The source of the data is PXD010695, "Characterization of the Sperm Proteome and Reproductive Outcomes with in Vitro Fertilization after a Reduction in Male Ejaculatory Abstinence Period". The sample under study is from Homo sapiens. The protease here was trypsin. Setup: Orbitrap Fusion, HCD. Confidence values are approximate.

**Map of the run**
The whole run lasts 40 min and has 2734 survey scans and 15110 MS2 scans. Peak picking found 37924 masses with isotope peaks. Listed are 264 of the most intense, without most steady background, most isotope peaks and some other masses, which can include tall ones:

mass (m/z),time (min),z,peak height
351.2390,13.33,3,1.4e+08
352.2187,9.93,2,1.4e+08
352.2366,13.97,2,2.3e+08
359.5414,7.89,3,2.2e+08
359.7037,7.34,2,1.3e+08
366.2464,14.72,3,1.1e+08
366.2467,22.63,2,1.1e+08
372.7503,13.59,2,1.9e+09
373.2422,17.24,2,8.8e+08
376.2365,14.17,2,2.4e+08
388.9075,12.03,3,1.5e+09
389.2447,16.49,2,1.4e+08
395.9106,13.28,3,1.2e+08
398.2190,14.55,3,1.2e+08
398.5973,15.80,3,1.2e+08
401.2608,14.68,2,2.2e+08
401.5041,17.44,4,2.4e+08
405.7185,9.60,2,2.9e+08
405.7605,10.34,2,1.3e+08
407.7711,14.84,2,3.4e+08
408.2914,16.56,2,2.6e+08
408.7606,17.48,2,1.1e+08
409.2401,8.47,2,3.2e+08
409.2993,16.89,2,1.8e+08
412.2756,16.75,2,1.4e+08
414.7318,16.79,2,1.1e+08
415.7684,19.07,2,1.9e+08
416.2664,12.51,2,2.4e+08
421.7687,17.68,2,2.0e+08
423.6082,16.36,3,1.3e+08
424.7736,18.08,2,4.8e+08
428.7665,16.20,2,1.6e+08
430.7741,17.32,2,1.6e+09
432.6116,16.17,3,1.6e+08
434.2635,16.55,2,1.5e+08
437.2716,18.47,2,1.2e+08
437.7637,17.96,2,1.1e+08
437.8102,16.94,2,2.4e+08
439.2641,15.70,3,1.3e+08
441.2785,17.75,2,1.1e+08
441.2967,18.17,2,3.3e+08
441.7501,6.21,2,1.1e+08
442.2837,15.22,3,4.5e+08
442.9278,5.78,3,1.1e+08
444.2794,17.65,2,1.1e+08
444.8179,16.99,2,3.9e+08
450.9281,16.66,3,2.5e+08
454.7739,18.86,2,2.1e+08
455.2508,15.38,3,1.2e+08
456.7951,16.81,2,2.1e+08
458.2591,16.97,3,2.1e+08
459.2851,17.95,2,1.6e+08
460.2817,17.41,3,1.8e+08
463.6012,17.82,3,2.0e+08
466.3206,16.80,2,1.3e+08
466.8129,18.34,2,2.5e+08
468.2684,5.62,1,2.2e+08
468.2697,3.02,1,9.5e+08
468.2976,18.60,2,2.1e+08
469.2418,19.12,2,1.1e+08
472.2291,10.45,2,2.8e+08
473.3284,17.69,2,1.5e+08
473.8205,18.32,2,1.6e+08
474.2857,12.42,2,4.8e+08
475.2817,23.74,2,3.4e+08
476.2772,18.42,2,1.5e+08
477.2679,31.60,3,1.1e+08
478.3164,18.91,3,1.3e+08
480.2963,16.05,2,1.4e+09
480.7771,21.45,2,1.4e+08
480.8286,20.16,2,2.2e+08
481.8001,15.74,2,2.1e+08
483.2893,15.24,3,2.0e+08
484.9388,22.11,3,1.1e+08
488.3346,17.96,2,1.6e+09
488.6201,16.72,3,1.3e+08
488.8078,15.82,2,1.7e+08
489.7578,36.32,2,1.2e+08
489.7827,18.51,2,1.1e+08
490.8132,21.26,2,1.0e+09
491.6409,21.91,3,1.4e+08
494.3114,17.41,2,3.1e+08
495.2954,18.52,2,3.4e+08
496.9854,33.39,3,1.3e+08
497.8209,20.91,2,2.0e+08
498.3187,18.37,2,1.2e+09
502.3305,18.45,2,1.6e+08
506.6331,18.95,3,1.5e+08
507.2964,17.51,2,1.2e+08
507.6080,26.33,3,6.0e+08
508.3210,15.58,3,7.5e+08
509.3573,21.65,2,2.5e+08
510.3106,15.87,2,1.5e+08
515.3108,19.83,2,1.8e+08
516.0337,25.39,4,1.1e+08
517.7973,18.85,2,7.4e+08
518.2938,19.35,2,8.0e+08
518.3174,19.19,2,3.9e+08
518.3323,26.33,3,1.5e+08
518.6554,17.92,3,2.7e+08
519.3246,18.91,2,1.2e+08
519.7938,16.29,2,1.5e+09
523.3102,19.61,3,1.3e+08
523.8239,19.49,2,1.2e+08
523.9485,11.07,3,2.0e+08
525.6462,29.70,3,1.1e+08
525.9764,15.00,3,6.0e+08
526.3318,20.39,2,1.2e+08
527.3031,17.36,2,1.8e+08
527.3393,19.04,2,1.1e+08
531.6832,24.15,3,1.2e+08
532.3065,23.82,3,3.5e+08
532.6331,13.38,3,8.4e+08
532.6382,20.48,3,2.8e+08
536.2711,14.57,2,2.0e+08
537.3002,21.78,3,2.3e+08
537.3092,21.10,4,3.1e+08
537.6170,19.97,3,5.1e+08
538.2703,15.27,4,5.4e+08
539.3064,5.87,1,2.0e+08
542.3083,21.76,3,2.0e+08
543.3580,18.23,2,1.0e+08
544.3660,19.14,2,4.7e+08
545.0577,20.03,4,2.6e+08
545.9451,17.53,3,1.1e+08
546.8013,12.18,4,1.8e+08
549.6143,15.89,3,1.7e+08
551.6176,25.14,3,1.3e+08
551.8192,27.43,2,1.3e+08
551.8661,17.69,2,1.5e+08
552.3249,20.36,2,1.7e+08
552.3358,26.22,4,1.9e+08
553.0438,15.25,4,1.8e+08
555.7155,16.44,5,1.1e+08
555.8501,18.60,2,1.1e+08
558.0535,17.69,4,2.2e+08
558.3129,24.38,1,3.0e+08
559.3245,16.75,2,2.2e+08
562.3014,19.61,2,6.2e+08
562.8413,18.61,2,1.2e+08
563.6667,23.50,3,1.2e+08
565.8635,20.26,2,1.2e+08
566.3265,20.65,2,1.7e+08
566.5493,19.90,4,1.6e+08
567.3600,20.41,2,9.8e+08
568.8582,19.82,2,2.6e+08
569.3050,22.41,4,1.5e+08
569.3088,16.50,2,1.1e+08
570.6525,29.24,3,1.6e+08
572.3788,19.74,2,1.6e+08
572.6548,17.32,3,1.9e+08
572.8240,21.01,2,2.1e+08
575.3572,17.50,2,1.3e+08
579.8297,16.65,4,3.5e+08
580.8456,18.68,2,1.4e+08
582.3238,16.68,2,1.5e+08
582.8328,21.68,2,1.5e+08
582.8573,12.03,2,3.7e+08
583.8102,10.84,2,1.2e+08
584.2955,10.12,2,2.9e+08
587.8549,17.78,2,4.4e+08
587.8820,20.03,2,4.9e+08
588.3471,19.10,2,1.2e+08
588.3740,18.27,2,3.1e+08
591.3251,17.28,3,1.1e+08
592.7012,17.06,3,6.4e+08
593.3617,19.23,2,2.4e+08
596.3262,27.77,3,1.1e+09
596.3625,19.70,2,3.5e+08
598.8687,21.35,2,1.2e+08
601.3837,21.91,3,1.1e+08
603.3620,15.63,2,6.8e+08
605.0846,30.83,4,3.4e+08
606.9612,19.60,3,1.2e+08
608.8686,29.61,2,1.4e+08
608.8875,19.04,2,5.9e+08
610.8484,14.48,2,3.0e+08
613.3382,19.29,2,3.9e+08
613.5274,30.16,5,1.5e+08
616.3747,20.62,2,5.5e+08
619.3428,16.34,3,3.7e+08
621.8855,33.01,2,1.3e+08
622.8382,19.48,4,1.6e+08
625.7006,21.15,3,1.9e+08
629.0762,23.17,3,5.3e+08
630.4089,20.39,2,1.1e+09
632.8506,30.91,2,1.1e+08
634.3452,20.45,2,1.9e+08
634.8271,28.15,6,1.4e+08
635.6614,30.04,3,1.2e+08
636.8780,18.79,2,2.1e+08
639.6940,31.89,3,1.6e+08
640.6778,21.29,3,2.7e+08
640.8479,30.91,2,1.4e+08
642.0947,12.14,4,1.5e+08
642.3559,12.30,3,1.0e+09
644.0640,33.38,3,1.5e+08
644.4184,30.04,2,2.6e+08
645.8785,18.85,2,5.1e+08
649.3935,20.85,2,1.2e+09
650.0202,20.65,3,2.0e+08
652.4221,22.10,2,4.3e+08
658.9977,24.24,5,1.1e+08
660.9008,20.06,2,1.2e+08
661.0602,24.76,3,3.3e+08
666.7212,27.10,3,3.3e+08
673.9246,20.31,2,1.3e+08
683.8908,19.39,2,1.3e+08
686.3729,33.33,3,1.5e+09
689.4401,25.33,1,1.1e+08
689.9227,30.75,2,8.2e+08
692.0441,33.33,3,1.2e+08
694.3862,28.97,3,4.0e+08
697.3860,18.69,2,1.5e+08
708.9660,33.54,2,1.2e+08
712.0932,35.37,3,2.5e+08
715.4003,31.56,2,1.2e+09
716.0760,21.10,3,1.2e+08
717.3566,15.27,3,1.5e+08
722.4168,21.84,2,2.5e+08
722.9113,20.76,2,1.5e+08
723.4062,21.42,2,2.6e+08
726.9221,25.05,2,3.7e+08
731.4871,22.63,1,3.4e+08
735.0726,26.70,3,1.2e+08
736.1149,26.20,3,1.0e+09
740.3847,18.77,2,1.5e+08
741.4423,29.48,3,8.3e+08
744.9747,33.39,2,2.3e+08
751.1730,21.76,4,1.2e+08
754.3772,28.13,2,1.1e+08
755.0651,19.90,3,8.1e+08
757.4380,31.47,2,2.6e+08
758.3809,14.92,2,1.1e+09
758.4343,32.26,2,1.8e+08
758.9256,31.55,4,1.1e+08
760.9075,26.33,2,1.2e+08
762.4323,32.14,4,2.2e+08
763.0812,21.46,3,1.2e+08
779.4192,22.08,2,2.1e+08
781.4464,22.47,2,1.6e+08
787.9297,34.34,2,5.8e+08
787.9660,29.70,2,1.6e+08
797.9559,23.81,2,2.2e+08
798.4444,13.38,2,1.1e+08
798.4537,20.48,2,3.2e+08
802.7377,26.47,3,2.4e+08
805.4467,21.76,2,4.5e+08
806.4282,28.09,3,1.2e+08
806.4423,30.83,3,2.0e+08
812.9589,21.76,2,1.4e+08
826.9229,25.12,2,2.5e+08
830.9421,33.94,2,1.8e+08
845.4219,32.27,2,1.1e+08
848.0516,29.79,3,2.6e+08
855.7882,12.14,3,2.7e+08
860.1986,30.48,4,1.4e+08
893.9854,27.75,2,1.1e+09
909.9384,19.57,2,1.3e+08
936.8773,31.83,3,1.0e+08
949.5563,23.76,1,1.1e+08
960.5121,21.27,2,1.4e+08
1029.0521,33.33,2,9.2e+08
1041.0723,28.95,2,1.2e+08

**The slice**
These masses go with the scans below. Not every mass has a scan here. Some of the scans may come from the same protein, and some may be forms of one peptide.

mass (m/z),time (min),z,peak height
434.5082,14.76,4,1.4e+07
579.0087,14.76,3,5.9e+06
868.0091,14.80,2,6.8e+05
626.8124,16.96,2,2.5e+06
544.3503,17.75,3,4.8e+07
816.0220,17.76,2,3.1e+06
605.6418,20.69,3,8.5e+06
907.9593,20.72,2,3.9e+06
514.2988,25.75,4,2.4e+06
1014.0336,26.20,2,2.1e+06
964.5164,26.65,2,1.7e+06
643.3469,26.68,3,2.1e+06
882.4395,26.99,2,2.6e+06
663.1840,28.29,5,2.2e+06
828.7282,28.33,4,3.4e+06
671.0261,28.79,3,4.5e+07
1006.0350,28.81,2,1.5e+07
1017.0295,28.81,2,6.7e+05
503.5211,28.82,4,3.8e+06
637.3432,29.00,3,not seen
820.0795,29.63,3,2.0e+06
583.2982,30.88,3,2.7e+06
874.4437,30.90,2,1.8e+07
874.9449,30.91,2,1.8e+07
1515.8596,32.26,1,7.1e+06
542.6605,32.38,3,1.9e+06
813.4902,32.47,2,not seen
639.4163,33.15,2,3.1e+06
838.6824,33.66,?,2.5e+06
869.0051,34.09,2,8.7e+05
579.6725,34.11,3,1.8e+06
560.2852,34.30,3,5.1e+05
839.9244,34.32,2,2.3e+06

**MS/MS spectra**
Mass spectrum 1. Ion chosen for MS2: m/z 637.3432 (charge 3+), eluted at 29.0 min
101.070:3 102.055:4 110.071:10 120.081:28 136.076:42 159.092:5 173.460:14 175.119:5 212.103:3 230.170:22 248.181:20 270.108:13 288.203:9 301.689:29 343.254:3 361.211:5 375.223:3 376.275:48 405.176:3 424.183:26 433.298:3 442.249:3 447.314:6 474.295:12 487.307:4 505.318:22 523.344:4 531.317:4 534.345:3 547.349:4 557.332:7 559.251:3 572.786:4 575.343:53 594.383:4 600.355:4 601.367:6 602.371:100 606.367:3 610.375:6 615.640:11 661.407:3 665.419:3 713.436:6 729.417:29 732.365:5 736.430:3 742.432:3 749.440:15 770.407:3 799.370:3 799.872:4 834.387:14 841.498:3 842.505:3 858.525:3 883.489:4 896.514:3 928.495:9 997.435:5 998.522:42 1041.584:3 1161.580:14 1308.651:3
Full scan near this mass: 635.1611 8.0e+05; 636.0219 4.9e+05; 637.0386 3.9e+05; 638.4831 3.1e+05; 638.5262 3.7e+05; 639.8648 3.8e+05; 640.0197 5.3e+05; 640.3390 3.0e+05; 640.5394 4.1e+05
Potential peptides:
  [+229.1629]-MLTPGPGDYFPEK[+229.1629] | confident
Source protein: Ciliary microtubule associated protein 1A (CIMAP1A, Q96PU9)
Peak identities: 376.275 y1; 505.318 y2; 602.371 y3; 301.689 y3^2; 749.440 y4; 375.223 y4^2; 361.211 b1; 474.295 b2; 575.343 b3; 729.417 b5; 883.489 b7; 998.522 b8; 1161.580 b9; 1308.651 b10; 487.307 y2-18; 557.332 b3-18; 547.349 a3; 212.103 int(GPG); 270.108 int(PGD); 424.183 int(PGPGD); 102.055 E immonium; 120.081 F immonium; 136.076 Y immonium; 230.170 whole tag

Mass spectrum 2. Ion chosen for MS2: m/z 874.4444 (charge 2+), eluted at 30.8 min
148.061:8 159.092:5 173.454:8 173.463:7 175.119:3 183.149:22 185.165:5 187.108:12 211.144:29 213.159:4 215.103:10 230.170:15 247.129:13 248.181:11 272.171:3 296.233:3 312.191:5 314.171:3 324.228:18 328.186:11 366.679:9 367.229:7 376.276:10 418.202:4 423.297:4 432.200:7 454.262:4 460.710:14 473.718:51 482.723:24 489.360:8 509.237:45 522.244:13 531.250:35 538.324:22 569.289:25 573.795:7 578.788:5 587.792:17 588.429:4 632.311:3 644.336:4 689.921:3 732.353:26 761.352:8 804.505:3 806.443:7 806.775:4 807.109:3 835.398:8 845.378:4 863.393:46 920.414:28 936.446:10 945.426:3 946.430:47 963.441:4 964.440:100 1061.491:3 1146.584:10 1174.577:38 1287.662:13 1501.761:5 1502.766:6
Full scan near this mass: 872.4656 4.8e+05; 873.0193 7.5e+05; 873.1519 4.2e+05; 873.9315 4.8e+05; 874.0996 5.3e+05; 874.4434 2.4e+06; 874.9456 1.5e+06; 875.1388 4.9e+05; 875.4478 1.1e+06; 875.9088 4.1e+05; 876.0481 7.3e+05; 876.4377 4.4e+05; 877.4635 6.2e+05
Potential peptides:
  [+229.1629]-HSDYMTPLLVDVE | confident
Source protein: Ciliary microtubule associated protein 1A (CIMAP1A, Q96PU9)
Peak identities: 148.061 y1; 247.129 y2; 367.229 b1; 454.262 b2; 569.289 b3; 732.353 b4; 863.393 b5; 964.440 b6; 482.723 b6^2; 1061.491 b7; 531.250 b7^2; 1174.577 b8; 587.792 b8^2; 1287.662 b9; 644.336 b9^2; 1501.761 b11; 845.378 b5-18; 946.430 b6-18; 473.718 b6-18^2; 522.244 b7-18^2; 578.788 b8-18^2; 835.398 a5; 936.446 a6; 1146.584 a8; 183.149 int(PL-28); 185.165 int(LV-28); 187.108 int(VD-28); 211.144 int(PL); 213.159 int(LV); 215.103 int(VD); 312.191 int(TPL); 314.171 int(VDV); 324.228 int(PLL); 328.186 int(LVD); 423.297 int(PLLV); 538.324 int(PLLVD); 230.170 whole tag; 1502.766 b11+i

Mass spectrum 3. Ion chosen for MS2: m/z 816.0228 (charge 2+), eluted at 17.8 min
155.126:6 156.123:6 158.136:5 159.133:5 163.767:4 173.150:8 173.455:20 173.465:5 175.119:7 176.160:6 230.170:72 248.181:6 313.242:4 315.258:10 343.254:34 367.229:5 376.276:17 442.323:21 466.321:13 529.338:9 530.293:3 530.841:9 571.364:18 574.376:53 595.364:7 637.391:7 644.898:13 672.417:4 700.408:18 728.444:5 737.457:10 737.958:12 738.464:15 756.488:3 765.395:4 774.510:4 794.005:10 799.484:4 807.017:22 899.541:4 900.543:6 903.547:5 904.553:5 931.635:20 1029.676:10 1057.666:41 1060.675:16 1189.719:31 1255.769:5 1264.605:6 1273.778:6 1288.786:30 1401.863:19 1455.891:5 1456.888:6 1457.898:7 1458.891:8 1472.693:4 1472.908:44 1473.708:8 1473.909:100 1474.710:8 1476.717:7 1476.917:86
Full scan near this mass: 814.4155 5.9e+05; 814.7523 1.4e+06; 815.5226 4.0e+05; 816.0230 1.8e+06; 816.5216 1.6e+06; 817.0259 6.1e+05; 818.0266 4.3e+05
Potential peptides:
  [+229.1629]-LVEEK[+229.1629]PTK[+229.1629] | confident
Source protein: Tripeptidyl-peptidase 2 (TPP2, P29144)
Peak identities: 376.276 y1; 574.376 y3; 931.635 y4; 466.321 y4^2; 1060.675 y5; 530.841 y5^2; 1189.719 y6; 595.364 y6^2; 1288.786 y7; 644.898 y7^2; 343.254 b1; 442.323 b2; 571.364 b3; 700.408 b4; 1057.666 b5; 529.338 b5^2; 1255.769 b7; 315.258 a1; 672.417 a4; 1029.676 a5; 807.017 precursor-18^2; 230.170 whole tag

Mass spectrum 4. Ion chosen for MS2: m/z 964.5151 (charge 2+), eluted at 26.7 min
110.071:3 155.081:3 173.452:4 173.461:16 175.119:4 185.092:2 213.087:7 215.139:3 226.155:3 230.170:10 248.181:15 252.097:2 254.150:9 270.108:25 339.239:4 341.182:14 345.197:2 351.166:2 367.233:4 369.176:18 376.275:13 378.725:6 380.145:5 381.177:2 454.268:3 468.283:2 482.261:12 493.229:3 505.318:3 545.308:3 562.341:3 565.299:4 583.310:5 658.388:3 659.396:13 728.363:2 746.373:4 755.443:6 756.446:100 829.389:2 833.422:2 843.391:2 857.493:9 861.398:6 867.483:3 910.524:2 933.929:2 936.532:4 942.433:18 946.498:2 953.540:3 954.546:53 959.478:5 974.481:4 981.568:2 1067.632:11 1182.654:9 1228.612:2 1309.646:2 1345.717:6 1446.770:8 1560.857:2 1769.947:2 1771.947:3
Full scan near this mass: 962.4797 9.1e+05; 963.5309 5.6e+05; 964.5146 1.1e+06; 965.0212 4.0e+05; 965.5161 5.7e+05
Potential peptides:
  DPGVITYDLPTPPGEK[+229.1629] | confident
Source protein: Valine--tRNA ligase (VARS1, P26640)
Peak identities: 376.275 y1; 505.318 y2; 562.341 y3; 659.396 y4; 756.446 y5; 857.493 y6; 954.546 y7; 1067.632 y8; 1182.654 y9; 1345.717 y10; 1446.770 y11; 213.087 b2; 270.108 b3; 369.176 b4; 482.261 b5; 583.310 b6; 746.373 b7; 861.398 b8; 974.481 b9; 545.308 y3-17; 936.532 y7-18; 252.097 b3-18; 351.166 b4-18; 565.299 b6-18; 728.363 b7-18; 843.391 b8-18; 185.092 a2; 341.182 a4; 454.268 a5; 155.081 int(PG); 215.139 int(IT); 254.150 int(PGV); 367.233 int(PGVI); 380.145 int(TYD); 381.177 int(PPGE); 468.283 int(PGVIT); 493.229 int(ITYD); 230.170 whole tag

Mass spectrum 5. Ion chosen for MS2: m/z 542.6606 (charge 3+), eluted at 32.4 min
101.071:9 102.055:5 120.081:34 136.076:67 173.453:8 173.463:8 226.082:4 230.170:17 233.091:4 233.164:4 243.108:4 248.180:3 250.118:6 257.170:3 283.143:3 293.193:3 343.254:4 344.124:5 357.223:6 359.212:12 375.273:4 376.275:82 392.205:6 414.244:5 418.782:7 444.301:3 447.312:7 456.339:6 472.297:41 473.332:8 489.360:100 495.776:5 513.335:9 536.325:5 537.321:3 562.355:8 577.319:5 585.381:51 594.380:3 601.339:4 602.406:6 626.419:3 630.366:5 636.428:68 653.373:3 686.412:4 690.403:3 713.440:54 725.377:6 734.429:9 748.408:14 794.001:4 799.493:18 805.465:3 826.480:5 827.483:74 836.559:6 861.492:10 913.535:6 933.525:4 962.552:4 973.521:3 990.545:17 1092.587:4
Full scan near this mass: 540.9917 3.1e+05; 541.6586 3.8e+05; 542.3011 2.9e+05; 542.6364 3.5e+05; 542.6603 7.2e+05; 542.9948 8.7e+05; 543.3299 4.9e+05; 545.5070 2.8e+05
Potential peptides:
  [+229.1629]-EILQNYFLK[+229.1629] | confident
Source protein: Cation channel sperm-associated targeting subunit tau (C2CD6, Q53TS8)
Peak identities: 376.275 y1; 489.360 y2; 636.428 y3; 799.493 y4; 913.535 y5; 359.212 b1; 472.297 b2; 585.381 b3; 713.440 b4; 827.483 b5; 990.545 b6; 973.521 b6-17; 444.301 a2; 962.552 a6; 243.108 int(QN); 101.071 Q immonium; 102.055 E immonium; 120.081 F immonium; 136.076 Y immonium; 230.170 whole tag

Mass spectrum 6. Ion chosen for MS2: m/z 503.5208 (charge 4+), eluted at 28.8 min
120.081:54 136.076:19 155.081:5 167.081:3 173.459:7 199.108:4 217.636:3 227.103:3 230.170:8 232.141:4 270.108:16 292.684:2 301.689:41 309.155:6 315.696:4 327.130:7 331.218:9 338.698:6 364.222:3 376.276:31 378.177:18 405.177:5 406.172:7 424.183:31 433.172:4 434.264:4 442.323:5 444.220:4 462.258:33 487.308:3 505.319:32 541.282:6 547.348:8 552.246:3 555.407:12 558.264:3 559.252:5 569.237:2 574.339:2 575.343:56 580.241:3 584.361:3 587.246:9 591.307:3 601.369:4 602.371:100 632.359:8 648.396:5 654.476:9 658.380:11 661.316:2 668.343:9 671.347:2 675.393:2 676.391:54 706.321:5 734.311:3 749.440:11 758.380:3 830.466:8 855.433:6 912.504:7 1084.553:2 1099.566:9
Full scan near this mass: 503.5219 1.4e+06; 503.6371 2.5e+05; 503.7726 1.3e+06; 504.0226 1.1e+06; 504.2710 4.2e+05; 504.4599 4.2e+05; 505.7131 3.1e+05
Compared with scan 1, the neutral mass is about 101.05 Da heavier. Shared peaks include that scan's y1, y2, y3, y3^2 and y4. Moved by the same mass: scan 1's b1 to 462.258 (b2 here), b2 to 575.343 (b3 here), b3 to 676.391 (b4 here), b5 to 830.466 (b6 here), b8 to 1099.566 (b9 here).
Potential peptides:
  [+229.1629]-TMLTPGPGDYFPEK[+229.1629] | confident
Source protein: Ciliary microtubule associated protein 1A (CIMAP1A, Q96PU9)
Peak identities: 376.276 y1; 505.319 y2; 602.371 y3; 301.689 y3^2; 749.440 y4; 912.504 y5; 1084.553 y7; 591.307 y8^2; 668.343 y10^2; 331.218 b1; 462.258 b2; 575.343 b3; 676.391 b4; 830.466 b6; 1099.566 b9; 487.308 y2-18; 584.361 y3-18; 292.684 y3-18^2; 658.380 b4-18; 434.264 a2; 547.348 a3; 648.396 a4; 155.081 int(PG); 199.108 int(TP); 227.103 int(PE); 270.108 int(PGD); 309.155 int(PGPG); 327.130 int(GPGD); 424.183 int(PGPGD); 433.172 int(PGDY); 580.241 int(PGDYF); 587.246 int(PGPGDY); 120.081 F immonium; 136.076 Y immonium; 230.170 whole tag
Likely interfering peptide: [+229.1629]-IVIVPSLNPDGR, charge 3, m/z 503.64; its peaks: 232.141 y2; 442.323 b2; 444.220 y4; 555.407 b3; 558.264 y5; 654.476 b4; 671.347 y6; 758.380 y7; 855.433 y8

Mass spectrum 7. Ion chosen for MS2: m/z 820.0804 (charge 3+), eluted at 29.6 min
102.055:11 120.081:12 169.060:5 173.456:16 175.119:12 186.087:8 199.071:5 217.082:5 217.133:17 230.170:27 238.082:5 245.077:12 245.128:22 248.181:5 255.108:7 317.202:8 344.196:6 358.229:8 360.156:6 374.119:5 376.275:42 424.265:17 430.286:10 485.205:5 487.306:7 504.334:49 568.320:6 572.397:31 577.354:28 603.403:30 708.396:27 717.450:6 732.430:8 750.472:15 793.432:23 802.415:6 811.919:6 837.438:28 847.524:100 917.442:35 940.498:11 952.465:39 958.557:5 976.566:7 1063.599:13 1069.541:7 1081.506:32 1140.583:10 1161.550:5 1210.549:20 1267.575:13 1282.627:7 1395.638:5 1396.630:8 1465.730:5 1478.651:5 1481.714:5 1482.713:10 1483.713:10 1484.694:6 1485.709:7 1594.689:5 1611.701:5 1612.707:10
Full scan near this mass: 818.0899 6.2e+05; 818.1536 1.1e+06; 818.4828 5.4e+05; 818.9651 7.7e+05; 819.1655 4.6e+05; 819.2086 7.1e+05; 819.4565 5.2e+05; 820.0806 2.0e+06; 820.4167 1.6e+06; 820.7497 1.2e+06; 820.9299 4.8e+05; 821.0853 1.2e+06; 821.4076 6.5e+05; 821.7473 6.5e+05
Potential peptides:
  [+229.1629]-SLFMEDEEGQSEPFVQK[+229.1629] | confident
Source protein: Translin-associated factor X-interacting protein 1 (TSNAXIP1, Q2TAA8)
Peak identities: 376.275 y1; 504.334 y2; 603.403 y3; 750.472 y4; 847.524 y5; 424.265 y5^2; 976.566 y6; 1063.599 y7; 317.202 b1; 430.286 b2; 577.354 b3; 708.396 b4; 837.438 b5; 952.465 b6; 1081.506 b7; 1210.549 b8; 1267.575 b9; 1395.638 b10; 1611.701 b12; 487.306 y2-17; 958.557 y6-18; 1594.689 b12-17; 186.087 int(GQ); 199.071 int(SE-18); 217.082 int(SE); 217.133 int(PF-28); 245.077 int(ED); 245.128 int(PF); 344.196 int(PFV); 374.119 int(EDE); 102.055 E immonium; 120.081 F immonium; 230.170 whole tag

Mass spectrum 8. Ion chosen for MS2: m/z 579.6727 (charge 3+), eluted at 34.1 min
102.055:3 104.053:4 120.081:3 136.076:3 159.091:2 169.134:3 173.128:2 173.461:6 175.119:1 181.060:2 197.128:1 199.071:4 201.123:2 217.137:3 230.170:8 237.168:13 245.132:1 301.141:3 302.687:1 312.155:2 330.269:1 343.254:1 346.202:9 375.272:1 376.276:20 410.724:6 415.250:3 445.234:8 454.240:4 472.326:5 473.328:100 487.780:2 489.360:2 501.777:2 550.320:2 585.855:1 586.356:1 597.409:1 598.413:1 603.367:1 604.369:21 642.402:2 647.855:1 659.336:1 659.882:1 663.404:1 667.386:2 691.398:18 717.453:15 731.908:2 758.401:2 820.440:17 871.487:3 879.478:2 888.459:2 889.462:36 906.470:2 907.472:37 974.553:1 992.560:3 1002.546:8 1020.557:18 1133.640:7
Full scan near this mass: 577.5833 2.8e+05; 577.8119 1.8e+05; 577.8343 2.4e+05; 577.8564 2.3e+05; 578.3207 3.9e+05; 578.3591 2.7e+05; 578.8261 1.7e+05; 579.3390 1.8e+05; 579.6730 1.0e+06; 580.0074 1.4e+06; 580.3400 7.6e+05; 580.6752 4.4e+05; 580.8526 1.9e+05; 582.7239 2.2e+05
Potential peptides:
  [+229.1629]-ANYLESILMPK[+229.1629] | confident
Source protein: Cation channel sperm-associated targeting subunit tau (C2CD6, Q53TS8)
Peak identities: 376.276 y1; 473.328 y2; 237.168 y2^2; 604.369 y3; 302.687 y3^2; 717.453 y4; 415.250 b2; 691.398 b4; 820.440 b5; 907.472 b6; 1020.557 b7; 1133.640 b8; 586.356 y3-18; 889.462 b6-18; 1002.546 b7-18; 550.320 a3; 663.404 a4; 879.478 a6; 992.560 a7; 173.128 int(SI-28); 201.123 int(SI); 217.137 int(LM-28); 245.132 int(LM); 102.055 E immonium; 104.053 M immonium; 136.076 Y immonium; 230.170 whole tag

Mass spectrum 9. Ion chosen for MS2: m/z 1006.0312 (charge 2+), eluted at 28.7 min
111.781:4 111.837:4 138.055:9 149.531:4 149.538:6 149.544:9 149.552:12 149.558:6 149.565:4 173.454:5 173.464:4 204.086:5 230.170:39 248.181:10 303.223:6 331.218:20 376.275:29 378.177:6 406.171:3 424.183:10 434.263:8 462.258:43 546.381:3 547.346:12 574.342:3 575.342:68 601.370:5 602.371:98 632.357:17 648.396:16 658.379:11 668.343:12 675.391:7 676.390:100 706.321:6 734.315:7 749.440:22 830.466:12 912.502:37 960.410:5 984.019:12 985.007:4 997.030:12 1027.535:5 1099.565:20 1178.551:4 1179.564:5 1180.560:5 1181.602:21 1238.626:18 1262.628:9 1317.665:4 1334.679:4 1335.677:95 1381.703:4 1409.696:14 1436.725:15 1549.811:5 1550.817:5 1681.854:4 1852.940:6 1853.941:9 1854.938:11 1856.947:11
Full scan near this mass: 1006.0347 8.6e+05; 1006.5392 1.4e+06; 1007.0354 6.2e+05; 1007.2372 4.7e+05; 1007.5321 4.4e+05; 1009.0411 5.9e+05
The same neutral mass as scan 6, at another charge and at about the same time. Recurring here: scan 6's b4, b6, b9, y1, y3, y4, y5 and y10^2.
Potential peptides:
  [+229.1629]-TMLTPGPGDYFPEK[+229.1629] | confident
Source protein: Ciliary microtubule associated protein 1A (CIMAP1A, Q96PU9)
Peak identities: 376.275 y1; 602.371 y3; 749.440 y4; 912.502 y5; 1027.535 y6; 1181.602 y8; 1238.626 y9; 1335.677 y10; 668.343 y10^2; 1436.725 y11; 1549.811 y12; 331.218 b1; 462.258 b2; 575.342 b3; 676.390 b4; 830.466 b6; 1099.565 b9; 1262.628 b10; 1409.696 b11; 1317.665 y10-18; 658.379 b4-18; 303.223 a1; 434.263 a2; 547.346 a3; 648.396 a4; 1381.703 a11; 997.030 precursor-18^2; 424.183 int(PGPGD); 230.170 whole tag; 1550.817 y12+i

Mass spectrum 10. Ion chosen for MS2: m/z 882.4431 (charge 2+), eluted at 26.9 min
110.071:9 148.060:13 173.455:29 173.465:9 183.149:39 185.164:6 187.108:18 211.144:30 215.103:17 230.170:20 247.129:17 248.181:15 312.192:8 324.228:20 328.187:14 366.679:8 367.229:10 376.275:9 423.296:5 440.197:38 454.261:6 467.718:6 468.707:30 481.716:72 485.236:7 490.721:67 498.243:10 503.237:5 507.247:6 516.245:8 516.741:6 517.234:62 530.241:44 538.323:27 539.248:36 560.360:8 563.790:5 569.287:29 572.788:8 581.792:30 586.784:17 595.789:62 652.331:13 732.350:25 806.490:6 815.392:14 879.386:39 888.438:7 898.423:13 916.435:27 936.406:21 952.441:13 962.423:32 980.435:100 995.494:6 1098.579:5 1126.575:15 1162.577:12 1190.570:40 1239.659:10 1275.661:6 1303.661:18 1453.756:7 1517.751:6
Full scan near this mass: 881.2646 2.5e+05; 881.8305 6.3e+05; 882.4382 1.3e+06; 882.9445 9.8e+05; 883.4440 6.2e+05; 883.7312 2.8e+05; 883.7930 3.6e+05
Relative to scan 2, the neutral mass is about 16.00 Da heavier. The peaks in common include scan 2's b1, b2, b3, b4, y1 and y2. Shifted by that mass, divided by the ion's charge: scan 2's b5 to 879.386, b6 to 980.435, b6^2 to 490.721, b7^2 to 539.248, b8 to 1190.570.
Potential peptides:
  [+229.1629]-HSDYM[+15.9949]TPLLVDVE | confident
Source protein: Ciliary microtubule associated protein 1A (CIMAP1A, Q96PU9)
Peak identities: 148.060 y1; 247.129 y2; 367.229 b1; 454.261 b2; 569.287 b3; 732.350 b4; 879.386 b5; 980.435 b6; 490.721 b6^2; 539.248 b7^2; 1190.570 b8; 595.789 b8^2; 1303.661 b9; 652.331 b9^2; 1517.751 b11; 815.392 b5-64; 916.435 b6-64; 962.423 b6-18; 481.716 b6-18^2; 530.241 b7-18^2; 1126.575 b8-64; 586.784 b8-18^2; 1239.659 b9-64; 1453.756 b11-64; 952.441 a6; 1162.577 a8; 1275.661 a9; 183.149 int(PL-28); 187.108 int(VD-28); 211.144 int(PL); 215.103 int(VD); 312.192 int(TPL); 324.228 int(PLL); 328.187 int(LVD); 423.296 int(PLLV); 538.323 int(PLLVD); 110.071 H immonium; 230.170 whole tag

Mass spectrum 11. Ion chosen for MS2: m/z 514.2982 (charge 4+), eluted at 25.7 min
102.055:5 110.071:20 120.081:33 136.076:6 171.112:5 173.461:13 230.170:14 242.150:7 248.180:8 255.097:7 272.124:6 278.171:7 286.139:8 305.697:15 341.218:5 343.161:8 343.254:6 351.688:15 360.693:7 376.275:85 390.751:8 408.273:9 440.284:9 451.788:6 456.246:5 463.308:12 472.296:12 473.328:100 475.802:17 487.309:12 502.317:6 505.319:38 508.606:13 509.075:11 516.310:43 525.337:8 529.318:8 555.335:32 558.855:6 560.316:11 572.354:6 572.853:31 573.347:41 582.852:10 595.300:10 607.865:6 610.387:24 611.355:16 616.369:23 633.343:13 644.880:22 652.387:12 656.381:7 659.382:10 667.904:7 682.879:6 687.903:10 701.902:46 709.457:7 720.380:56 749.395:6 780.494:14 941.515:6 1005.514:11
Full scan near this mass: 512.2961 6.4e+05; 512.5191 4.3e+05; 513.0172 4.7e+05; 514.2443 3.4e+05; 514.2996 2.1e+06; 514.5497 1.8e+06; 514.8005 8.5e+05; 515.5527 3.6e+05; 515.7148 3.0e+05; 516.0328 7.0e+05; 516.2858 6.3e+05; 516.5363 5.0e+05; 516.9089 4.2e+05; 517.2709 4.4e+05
Potential peptides:
  [+229.1629]-IETM[+15.9949]LGDVAVAVHPK[+229.1629] | confident
Source protein: Valine--tRNA ligase (VARS1, P26640)
Peak identities: 376.275 y1; 473.328 y2; 610.387 y3; 305.697 y3^2; 709.457 y4; 780.494 y5; 390.751 y5^2; 440.284 y6^2; 475.802 y7^2; 525.337 y8^2; 582.852 y9^2; 611.355 y10^2; 667.904 y11^2; 343.254 b1; 472.296 b2; 573.347 b3; 720.380 b4; 1005.514 b7; 555.335 b3-18; 656.381 b4-64; 941.515 b7-64; 171.112 int(LG); 242.150 int(AVA); 272.124 int(GDV); 286.139 int(LGD); 341.218 int(VAVA); 343.161 int(GDVA); 102.055 E immonium; 110.071 H immonium; 230.170 whole tag

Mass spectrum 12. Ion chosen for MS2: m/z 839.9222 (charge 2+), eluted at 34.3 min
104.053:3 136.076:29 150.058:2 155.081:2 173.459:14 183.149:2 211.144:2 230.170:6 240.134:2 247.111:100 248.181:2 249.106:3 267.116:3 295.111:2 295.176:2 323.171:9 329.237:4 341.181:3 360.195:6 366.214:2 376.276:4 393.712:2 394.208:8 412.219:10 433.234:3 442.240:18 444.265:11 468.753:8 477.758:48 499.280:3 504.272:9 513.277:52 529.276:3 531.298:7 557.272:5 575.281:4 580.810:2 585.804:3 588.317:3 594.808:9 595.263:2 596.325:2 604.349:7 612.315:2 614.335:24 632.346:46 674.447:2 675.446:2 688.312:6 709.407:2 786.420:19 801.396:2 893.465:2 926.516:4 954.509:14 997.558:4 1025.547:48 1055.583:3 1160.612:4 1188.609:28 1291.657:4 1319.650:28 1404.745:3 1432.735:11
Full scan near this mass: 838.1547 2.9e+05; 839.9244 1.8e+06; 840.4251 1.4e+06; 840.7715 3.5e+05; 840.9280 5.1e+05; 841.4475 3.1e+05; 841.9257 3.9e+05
Potential peptides:
  [+229.1629]-VDSTPGPAAYMLPM | confident
Source protein: Ciliary microtubule associated protein 1A (CIMAP1A, Q96PU9)
Peak identities: 150.058 y1; 247.111 y2; 360.195 y3; 329.237 b1; 444.265 b2; 531.298 b3; 632.346 b4; 786.420 b6; 954.509 b8; 1025.547 b9; 1188.609 b10; 1319.650 b11; 1432.735 b12; 614.335 b4-18; 604.349 a4; 926.516 a8; 997.558 a9; 1160.612 a10; 1291.657 a11; 1404.745 a12; 155.081 int(PG); 183.149 int(LP-28); 211.144 int(LP); 240.134 int(PAA); 267.116 int(YM-28); 295.111 int(YM); 323.171 int(PGPA); 394.208 int(PGPAA); 557.272 int(PGPAAY); 104.053 M immonium; 136.076 Y immonium; 230.170 whole tag

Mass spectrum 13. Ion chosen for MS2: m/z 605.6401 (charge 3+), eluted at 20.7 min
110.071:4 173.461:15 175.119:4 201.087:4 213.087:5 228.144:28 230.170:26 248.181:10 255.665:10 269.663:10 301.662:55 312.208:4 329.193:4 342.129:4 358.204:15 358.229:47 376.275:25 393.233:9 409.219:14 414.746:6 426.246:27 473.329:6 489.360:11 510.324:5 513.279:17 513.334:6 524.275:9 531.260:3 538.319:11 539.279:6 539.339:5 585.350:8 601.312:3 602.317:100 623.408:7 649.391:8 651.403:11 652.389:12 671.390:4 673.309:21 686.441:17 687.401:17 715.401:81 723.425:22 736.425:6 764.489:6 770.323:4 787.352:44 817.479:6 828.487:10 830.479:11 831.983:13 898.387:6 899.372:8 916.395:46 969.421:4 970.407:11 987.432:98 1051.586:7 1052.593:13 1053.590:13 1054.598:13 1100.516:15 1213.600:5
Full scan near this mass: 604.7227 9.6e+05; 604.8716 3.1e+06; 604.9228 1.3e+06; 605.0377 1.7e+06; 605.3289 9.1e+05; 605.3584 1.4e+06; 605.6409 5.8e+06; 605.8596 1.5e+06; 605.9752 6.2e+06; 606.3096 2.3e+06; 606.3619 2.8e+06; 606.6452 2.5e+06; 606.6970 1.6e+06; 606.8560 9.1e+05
Potential peptides:
  [+229.1629]-GAPM[+15.9949]LLAENC[+57.0215]SPGPR | confident
Source protein: Ciliary microtubule associated protein 1A (CIMAP1A, Q96PU9)
Peak identities: 175.119 y1; 329.193 y3; 426.246 y4; 513.279 y5; 673.309 y6; 787.352 y7; 916.395 y8; 987.432 y9; 1100.516 y10; 1213.600 y11; 358.229 b2; 602.317 b4; 715.401 b5; 828.487 b6; 409.219 y4-17; 770.323 y7-17; 898.387 y8-18; 899.372 y8-17; 969.421 y9-18; 970.407 y9-17; 538.319 b4-64; 651.403 b5-64; 764.489 b6-64; 201.087 int(AE); 230.170 whole tag

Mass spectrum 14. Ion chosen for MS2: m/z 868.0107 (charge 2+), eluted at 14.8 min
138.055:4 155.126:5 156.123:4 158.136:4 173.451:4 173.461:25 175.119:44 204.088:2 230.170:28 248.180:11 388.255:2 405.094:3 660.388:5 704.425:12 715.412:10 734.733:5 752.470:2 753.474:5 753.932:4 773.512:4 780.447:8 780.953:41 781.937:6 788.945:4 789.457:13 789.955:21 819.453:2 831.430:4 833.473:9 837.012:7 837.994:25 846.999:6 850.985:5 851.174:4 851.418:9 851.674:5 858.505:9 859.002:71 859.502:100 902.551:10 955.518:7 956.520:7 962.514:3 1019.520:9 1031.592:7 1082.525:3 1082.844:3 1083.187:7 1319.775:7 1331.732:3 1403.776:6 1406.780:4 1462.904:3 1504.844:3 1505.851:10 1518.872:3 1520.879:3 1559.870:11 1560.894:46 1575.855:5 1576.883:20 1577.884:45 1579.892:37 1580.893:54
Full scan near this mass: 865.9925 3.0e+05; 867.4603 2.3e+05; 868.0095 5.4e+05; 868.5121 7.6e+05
Potential peptides:
  [+229.1629]-WK[+229.1629]EEK[+229.1629]GDR | confident
Source protein: Valine--tRNA ligase (VARS1, P26640)
Peak identities: 175.119 y1; 704.425 y4; 833.473 y5; 962.514 y6; 1319.775 y7; 660.388 y7^2; 773.512 b2; 902.551 b3; 1031.592 b4; 1560.894 b7; 780.953 b7^2; 388.255 a1; 859.002 precursor-18^2; 859.502 precursor-17^2; 230.170 whole tag

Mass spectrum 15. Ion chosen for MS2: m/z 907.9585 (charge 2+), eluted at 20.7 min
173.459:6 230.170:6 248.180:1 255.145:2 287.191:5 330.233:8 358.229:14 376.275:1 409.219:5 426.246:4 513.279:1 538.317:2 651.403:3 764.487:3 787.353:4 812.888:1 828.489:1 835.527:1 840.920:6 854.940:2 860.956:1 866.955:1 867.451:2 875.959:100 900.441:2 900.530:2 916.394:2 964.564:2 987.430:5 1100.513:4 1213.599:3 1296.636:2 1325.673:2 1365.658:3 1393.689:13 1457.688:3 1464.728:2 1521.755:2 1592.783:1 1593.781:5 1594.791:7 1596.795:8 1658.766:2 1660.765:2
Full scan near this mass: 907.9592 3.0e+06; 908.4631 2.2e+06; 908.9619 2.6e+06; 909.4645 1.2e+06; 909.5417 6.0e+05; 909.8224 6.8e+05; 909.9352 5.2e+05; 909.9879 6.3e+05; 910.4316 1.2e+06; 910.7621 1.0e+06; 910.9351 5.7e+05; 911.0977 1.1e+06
The same neutral mass as scan 13, in a different charge state and at about the same time. Shared peaks include scan 13's b6, y4, y5, y7, y8, y9, y10 and y11.
Potential peptides:
  [+229.1629]-GAPM[+15.9949]LLAENC[+57.0215]SPGPR | confident
Source protein: Ciliary microtubule associated protein 1A (CIMAP1A, Q96PU9)
Peak identities: 426.246 y4; 513.279 y5; 787.353 y7; 916.394 y8; 987.430 y9; 1100.513 y10; 1213.599 y11; 1457.688 y13; 287.191 b1; 358.229 b2; 828.489 b6; 255.145 y2-17; 409.219 y4-17; 1296.636 y12-64; 1393.689 y13-64; 1464.728 y14-64; 538.317 b4-64; 651.403 b5-64; 764.487 b6-64; 835.527 b7-64; 964.564 b8-64; 1325.673 b11-64; 330.233 a2; 875.959 precursor-64^2; 230.170 whole tag

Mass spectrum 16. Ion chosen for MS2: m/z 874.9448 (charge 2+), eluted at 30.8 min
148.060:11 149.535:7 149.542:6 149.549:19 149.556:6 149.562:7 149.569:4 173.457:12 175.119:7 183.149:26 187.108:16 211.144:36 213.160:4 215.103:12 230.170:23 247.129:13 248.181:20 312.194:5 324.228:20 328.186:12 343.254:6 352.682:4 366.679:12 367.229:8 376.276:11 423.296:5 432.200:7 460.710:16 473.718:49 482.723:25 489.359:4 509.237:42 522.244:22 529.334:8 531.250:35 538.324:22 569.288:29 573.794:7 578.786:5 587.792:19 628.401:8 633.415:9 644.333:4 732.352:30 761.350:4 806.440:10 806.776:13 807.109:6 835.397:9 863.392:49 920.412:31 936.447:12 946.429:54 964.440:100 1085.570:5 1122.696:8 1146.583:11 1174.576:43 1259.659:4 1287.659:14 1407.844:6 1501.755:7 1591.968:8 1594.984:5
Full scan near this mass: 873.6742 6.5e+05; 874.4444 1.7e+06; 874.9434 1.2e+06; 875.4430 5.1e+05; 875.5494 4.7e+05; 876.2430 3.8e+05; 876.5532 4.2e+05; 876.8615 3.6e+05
Potential peptides:
  [+229.1629]-HSDYMTPLLVDVE with an M+1 precursor | confident
Source protein: Ciliary microtubule associated protein 1A (CIMAP1A, Q96PU9)
Peak identities: 148.060 y1; 247.129 y2; 367.229 b1; 569.288 b3; 732.352 b4; 863.392 b5; 964.440 b6; 482.723 b6^2; 531.250 b7^2; 1174.576 b8; 587.792 b8^2; 1287.659 b9; 644.333 b9^2; 1501.755 b11; 946.429 b6-18; 473.718 b6-18^2; 522.244 b7-18^2; 578.786 b8-18^2; 835.397 a5; 936.447 a6; 1146.583 a8; 1259.659 a9; 183.149 int(PL-28); 187.108 int(VD-28); 211.144 int(PL); 213.160 int(LV); 215.103 int(VD); 312.194 int(TPL); 324.228 int(PLL); 328.186 int(LVD); 423.296 int(PLLV); 538.324 int(PLLVD); 230.170 whole tag

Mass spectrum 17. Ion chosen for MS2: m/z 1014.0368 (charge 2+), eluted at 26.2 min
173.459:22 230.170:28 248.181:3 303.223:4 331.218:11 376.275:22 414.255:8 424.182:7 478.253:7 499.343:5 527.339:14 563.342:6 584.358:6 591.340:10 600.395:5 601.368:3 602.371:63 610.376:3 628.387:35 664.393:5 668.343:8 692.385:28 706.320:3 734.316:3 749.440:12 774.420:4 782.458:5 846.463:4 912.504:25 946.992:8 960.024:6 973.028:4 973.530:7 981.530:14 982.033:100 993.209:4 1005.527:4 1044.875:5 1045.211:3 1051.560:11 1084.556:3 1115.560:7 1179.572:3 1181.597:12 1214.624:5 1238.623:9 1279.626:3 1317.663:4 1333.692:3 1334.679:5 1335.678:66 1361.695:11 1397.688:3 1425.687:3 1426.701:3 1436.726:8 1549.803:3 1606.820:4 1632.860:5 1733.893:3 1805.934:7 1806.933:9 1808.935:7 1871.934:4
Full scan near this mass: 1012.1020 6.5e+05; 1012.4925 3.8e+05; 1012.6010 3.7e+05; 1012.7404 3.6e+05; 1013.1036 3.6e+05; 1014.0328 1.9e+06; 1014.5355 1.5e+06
Against scan 6, the neutral mass is about 16.00 Da heavier. Shared peaks include scan 6's b1, y1, y3, y4, y5, y7 and y10^2. Moved by the same mass: scan 6's b2 to 478.253, b3 to 591.340, b4 to 692.385, b6 to 846.463, b9 to 1115.560.
Potential peptides:
  [+229.1629]-TM[+15.9949]LTPGPGDYFPEK[+229.1629] | confident
Source protein: Ciliary microtubule associated protein 1A (CIMAP1A, Q96PU9)
Peak identities: 376.275 y1; 602.371 y3; 749.440 y4; 912.504 y5; 1084.556 y7; 1181.597 y8; 1238.623 y9; 1335.678 y10; 668.343 y10^2; 1436.726 y11; 1549.803 y12; 331.218 b1; 478.253 b2; 591.340 b3; 692.385 b4; 846.463 b6; 1115.560 b9; 1425.687 b11; 584.358 y3-18; 1317.663 y10-18; 414.255 b2-64; 527.339 b3-64; 628.387 b4-64; 782.458 b6-64; 1051.560 b9-64; 1214.624 b10-64; 1361.695 b11-64; 303.223 a1; 563.342 a3; 664.393 a4; 982.033 precursor-64^2; 1005.527 precursor-17^2; 424.182 int(PGPGD); 230.170 whole tag; 1426.701 b11+i

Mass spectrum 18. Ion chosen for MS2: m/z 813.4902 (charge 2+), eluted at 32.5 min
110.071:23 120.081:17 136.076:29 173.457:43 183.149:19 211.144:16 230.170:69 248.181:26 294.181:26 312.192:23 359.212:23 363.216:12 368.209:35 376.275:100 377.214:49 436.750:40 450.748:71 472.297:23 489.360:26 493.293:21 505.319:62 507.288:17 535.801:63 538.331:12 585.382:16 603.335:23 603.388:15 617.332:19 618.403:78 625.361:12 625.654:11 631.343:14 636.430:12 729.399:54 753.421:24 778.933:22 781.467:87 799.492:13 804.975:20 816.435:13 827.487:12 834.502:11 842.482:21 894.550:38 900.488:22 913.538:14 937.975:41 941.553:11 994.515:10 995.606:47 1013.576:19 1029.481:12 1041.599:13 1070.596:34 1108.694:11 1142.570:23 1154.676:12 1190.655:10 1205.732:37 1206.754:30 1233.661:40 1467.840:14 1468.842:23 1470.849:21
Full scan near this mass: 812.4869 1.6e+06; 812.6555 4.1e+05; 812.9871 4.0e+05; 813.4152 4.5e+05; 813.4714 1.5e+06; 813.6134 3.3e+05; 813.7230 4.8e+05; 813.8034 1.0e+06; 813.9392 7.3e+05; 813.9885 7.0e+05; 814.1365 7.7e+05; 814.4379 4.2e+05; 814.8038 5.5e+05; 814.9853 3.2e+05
Same neutral mass as scan 5, in a different charge state and at about the same time. Shared peaks include scan 5's b2, b3, b5, y1, y2, y3, y4 and y5.
Potential peptides:
  [+229.1629]-EILQNYFLK[+229.1629] | confident
Source protein: Cation channel sperm-associated targeting subunit tau (C2CD6, Q53TS8)
Peak identities: 376.275 y1; 489.360 y2; 636.430 y3; 799.492 y4; 913.538 y5; 1041.599 y6; 1154.676 y7; 359.212 b1; 472.297 b2; 585.382 b3; 827.487 b5; 1233.661 b8-17; 804.975 precursor-17^2; 120.081 F immonium; 136.076 Y immonium; 230.170 whole tag

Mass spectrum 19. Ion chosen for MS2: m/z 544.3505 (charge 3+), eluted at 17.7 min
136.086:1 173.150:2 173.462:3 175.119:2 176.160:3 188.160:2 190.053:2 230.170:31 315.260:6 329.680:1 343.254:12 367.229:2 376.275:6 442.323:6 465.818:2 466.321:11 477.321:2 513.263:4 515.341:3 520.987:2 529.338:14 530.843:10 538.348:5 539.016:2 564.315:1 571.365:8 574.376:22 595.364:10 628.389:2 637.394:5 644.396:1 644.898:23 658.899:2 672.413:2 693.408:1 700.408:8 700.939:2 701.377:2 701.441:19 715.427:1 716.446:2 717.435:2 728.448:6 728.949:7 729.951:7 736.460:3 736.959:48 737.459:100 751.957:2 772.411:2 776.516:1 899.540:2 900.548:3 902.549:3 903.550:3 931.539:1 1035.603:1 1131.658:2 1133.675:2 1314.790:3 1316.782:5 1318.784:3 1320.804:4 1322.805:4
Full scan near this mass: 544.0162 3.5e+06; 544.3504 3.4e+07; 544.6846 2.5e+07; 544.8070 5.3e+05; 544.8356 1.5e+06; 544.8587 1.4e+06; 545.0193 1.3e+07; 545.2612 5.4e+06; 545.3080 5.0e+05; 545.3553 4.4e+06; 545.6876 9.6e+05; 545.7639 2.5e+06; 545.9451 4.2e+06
Same neutral mass as scan 3, at another charge and at about the same time. Shared peaks include that scan's b4, b5^2, y1, y3, y4^2, y5^2, y6^2 and y7^2.
Potential peptides:
  [+229.1629]-LVEEK[+229.1629]PTK[+229.1629] | confident
Source protein: Tripeptidyl-peptidase 2 (TPP2, P29144)
Peak identities: 376.275 y1; 477.321 y2; 574.376 y3; 466.321 y4^2; 530.843 y5^2; 595.364 y6^2; 644.898 y7^2; 343.254 b1; 442.323 b2; 571.365 b3; 700.408 b4; 529.338 b5^2; 628.389 b7^2; 315.260 a1; 672.413 a4; 538.348 precursor-18^3; 230.170 whole tag

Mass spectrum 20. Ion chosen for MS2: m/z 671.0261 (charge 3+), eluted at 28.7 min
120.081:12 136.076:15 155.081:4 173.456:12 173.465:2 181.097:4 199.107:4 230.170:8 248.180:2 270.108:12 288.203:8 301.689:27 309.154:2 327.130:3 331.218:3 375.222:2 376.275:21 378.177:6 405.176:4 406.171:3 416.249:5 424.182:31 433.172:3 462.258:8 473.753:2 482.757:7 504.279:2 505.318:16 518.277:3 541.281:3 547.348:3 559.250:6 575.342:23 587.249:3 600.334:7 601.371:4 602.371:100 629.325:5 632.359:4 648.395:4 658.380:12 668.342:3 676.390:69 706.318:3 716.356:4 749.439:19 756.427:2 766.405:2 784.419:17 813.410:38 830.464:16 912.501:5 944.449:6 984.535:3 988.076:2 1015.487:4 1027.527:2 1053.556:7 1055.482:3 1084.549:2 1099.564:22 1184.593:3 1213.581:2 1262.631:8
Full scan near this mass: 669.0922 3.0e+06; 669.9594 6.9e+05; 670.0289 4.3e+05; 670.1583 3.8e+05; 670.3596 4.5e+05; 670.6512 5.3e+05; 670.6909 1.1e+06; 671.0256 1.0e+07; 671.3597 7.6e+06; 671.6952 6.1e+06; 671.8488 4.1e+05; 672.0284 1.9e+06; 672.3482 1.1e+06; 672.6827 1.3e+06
The same neutral mass as scan 6, in a different charge state and at about the same time. Recurring here: that scan's y1, y2, y3, y3^2, y4, y5, y7 and y10^2.
Potential peptides:
  [+229.1629]-TMLTPGPGDYFPEK[+229.1629] | confident
Source protein: Ciliary microtubule associated protein 1A (CIMAP1A, Q96PU9)
Peak identities: 376.275 y1; 505.318 y2; 602.371 y3; 301.689 y3^2; 749.439 y4; 375.222 y4^2; 912.501 y5; 1027.527 y6; 1084.549 y7; 668.342 y10^2; 331.218 b1; 462.258 b2; 575.342 b3; 676.390 b4; 830.464 b6; 984.535 b8; 1099.564 b9; 1262.631 b10; 766.405 y12-18^2; 658.380 b4-18; 547.348 a3; 648.395 a4; 155.081 int(PG); 181.097 int(TP-18); 199.107 int(TP); 270.108 int(PGD); 309.154 int(PGPG); 327.130 int(GPGD); 424.182 int(PGPGD); 433.172 int(PGDY); 587.249 int(PGPGDY); 120.081 F immonium; 136.076 Y immonium; 230.170 whole tag

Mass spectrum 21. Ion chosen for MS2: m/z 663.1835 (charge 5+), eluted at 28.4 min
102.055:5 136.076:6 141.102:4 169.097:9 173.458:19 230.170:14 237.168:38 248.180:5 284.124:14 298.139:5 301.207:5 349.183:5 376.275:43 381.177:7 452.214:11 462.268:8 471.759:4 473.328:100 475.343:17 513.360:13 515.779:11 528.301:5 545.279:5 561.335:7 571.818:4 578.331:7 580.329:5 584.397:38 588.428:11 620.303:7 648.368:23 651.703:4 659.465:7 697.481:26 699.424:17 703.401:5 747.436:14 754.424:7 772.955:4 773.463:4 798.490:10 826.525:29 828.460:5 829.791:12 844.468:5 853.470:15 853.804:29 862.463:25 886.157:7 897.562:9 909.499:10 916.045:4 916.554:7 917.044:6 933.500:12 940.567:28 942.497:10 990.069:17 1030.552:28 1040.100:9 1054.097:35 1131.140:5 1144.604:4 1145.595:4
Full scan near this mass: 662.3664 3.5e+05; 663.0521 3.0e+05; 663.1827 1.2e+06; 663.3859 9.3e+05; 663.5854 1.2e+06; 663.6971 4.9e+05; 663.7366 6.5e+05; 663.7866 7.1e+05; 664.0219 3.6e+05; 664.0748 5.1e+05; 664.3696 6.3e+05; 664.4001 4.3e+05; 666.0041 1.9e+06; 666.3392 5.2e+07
Potential peptides:
  [+229.1629]-AVLGEVVLYSGARPLSHQPGPEAPALPK[+229.1629] | confident
Source protein: Valine--tRNA ligase (VARS1, P26640)
Peak identities: 376.275 y1; 473.328 y2; 237.168 y2^2; 301.207 b1; 513.360 b3; 699.424 b5; 798.490 b6; 897.562 b7; 772.955 b13^2; 990.069 b17^2; 1054.097 b18^2; 1131.140 b20^2; 754.424 b20^3; 829.791 b22^3; 853.470 b23^3; 909.499 b25^3; 284.124 int(GPE); 298.139 int(PEA); 381.177 int(PGPE); 452.214 int(PGPEA); 102.055 E immonium; 136.076 Y immonium; 230.170 whole tag; 773.463 b13^2+i; 853.804 b23^3+i

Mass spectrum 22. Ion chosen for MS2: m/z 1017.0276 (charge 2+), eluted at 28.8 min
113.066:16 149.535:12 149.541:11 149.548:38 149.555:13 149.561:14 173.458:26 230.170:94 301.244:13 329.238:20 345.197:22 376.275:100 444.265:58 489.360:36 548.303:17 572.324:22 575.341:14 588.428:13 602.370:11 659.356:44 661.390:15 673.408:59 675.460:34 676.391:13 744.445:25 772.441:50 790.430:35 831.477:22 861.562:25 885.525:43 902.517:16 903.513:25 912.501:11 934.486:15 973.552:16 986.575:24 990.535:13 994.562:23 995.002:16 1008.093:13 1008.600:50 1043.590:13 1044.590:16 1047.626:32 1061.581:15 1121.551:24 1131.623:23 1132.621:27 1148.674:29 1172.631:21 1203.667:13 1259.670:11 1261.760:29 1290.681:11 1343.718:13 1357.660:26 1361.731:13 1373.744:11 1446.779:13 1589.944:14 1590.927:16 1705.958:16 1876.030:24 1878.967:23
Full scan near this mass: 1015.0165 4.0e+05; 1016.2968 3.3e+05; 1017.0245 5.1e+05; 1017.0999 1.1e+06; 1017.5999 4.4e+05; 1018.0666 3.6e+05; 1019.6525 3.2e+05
Potential peptides:
  [+229.1629]-TMLTPGPGDYFPEK[+229.1629] with a sodium ion in place of a proton (+21.982 Da); the site is not settled | possible
Source protein: Ciliary microtubule associated protein 1A (CIMAP1A, Q96PU9), if the peptide is right
Peak identities: 376.275 y1; 602.370 y3; 912.501 y5; 1357.660 y10; 575.341 b3; 676.391 b4; 1121.551 b9; 230.170 whole tag

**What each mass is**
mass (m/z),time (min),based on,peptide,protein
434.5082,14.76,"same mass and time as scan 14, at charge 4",[+229.1629]-WK[+229.1629]EEK[+229.1629]GDR,VARS1
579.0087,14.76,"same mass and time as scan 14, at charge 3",[+229.1629]-WK[+229.1629]EEK[+229.1629]GDR,VARS1
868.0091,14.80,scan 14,[+229.1629]-WK[+229.1629]EEK[+229.1629]GDR,VARS1
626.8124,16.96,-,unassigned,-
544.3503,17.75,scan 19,[+229.1629]-LVEEK[+229.1629]PTK[+229.1629],TPP2
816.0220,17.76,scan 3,[+229.1629]-LVEEK[+229.1629]PTK[+229.1629],TPP2
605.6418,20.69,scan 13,[+229.1629]-GAPM[+15.9949]LLAENC[+57.0215]SPGPR,CIMAP1A
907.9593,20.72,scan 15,[+229.1629]-GAPM[+15.9949]LLAENC[+57.0215]SPGPR,CIMAP1A
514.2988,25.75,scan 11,[+229.1629]-IETM[+15.9949]LGDVAVAVHPK[+229.1629],VARS1
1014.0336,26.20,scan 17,[+229.1629]-TM[+15.9949]LTPGPGDYFPEK[+229.1629],CIMAP1A
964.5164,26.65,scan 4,DPGVITYDLPTPPGEK[+229.1629],VARS1
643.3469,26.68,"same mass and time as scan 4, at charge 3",DPGVITYDLPTPPGEK[+229.1629],VARS1
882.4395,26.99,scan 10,[+229.1629]-HSDYM[+15.9949]TPLLVDVE,CIMAP1A
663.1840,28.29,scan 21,[+229.1629]-AVLGEVVLYSGARPLSHQPGPEAPALPK[+229.1629],VARS1
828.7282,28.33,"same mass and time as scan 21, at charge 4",[+229.1629]-AVLGEVVLYSGARPLSHQPGPEAPALPK[+229.1629],VARS1
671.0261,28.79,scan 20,[+229.1629]-TMLTPGPGDYFPEK[+229.1629],CIMAP1A
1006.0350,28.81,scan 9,[+229.1629]-TMLTPGPGDYFPEK[+229.1629],CIMAP1A
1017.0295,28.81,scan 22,"[+229.1629]-TMLTPGPGDYFPEK[+229.1629], carrying a sodium ion in place of a proton (+21.982 Da) at an undetermined site (only a guess)","CIMAP1A, if the peptide is right"
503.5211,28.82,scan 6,[+229.1629]-TMLTPGPGDYFPEK[+229.1629],CIMAP1A
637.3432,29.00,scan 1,[+229.1629]-MLTPGPGDYFPEK[+229.1629],CIMAP1A
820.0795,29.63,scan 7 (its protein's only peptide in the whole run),[+229.1629]-SLFMEDEEGQSEPFVQK[+229.1629],TSNAXIP1 (rests on one peptide)
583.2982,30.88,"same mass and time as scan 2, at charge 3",[+229.1629]-HSDYMTPLLVDVE,CIMAP1A
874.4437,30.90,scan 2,[+229.1629]-HSDYMTPLLVDVE,CIMAP1A
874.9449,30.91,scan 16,[+229.1629]-HSDYMTPLLVDVE with an M+1 precursor,CIMAP1A
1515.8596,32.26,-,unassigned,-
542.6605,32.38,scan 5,[+229.1629]-EILQNYFLK[+229.1629],C2CD6
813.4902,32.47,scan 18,[+229.1629]-EILQNYFLK[+229.1629],C2CD6
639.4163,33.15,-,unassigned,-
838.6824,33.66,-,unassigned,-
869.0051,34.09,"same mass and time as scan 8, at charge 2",[+229.1629]-ANYLESILMPK[+229.1629],C2CD6
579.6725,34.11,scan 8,[+229.1629]-ANYLESILMPK[+229.1629],C2CD6
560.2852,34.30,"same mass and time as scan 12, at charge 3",[+229.1629]-VDSTPGPAAYMLPM,CIMAP1A
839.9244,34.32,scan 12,[+229.1629]-VDSTPGPAAYMLPM,CIMAP1A

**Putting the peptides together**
- Scans 1, 2, 6, 9, 10, 12, 13, 15, 16, 17 and 20: 5 peptides of Ciliary microtubule associated protein 1A (CIMAP1A, Q96PU9). These scans cover residues 55-69, 97-110, 133-146 and 242-254 of its 254 residues. Scan 22 may belong here too.
- Scans 4, 11, 14 and 21: 4 peptides of Valine--tRNA ligase (VARS1, P26640). These scans cover residues 202-229, 274-289, 419-426 and 538-552 of its 1264 residues.
- Scans 5, 8 and 18: 2 peptides of Cation channel sperm-associated targeting subunit tau (C2CD6, Q53TS8). These scans cover residues 344-354 and 1234-1242 of its 1820 residues.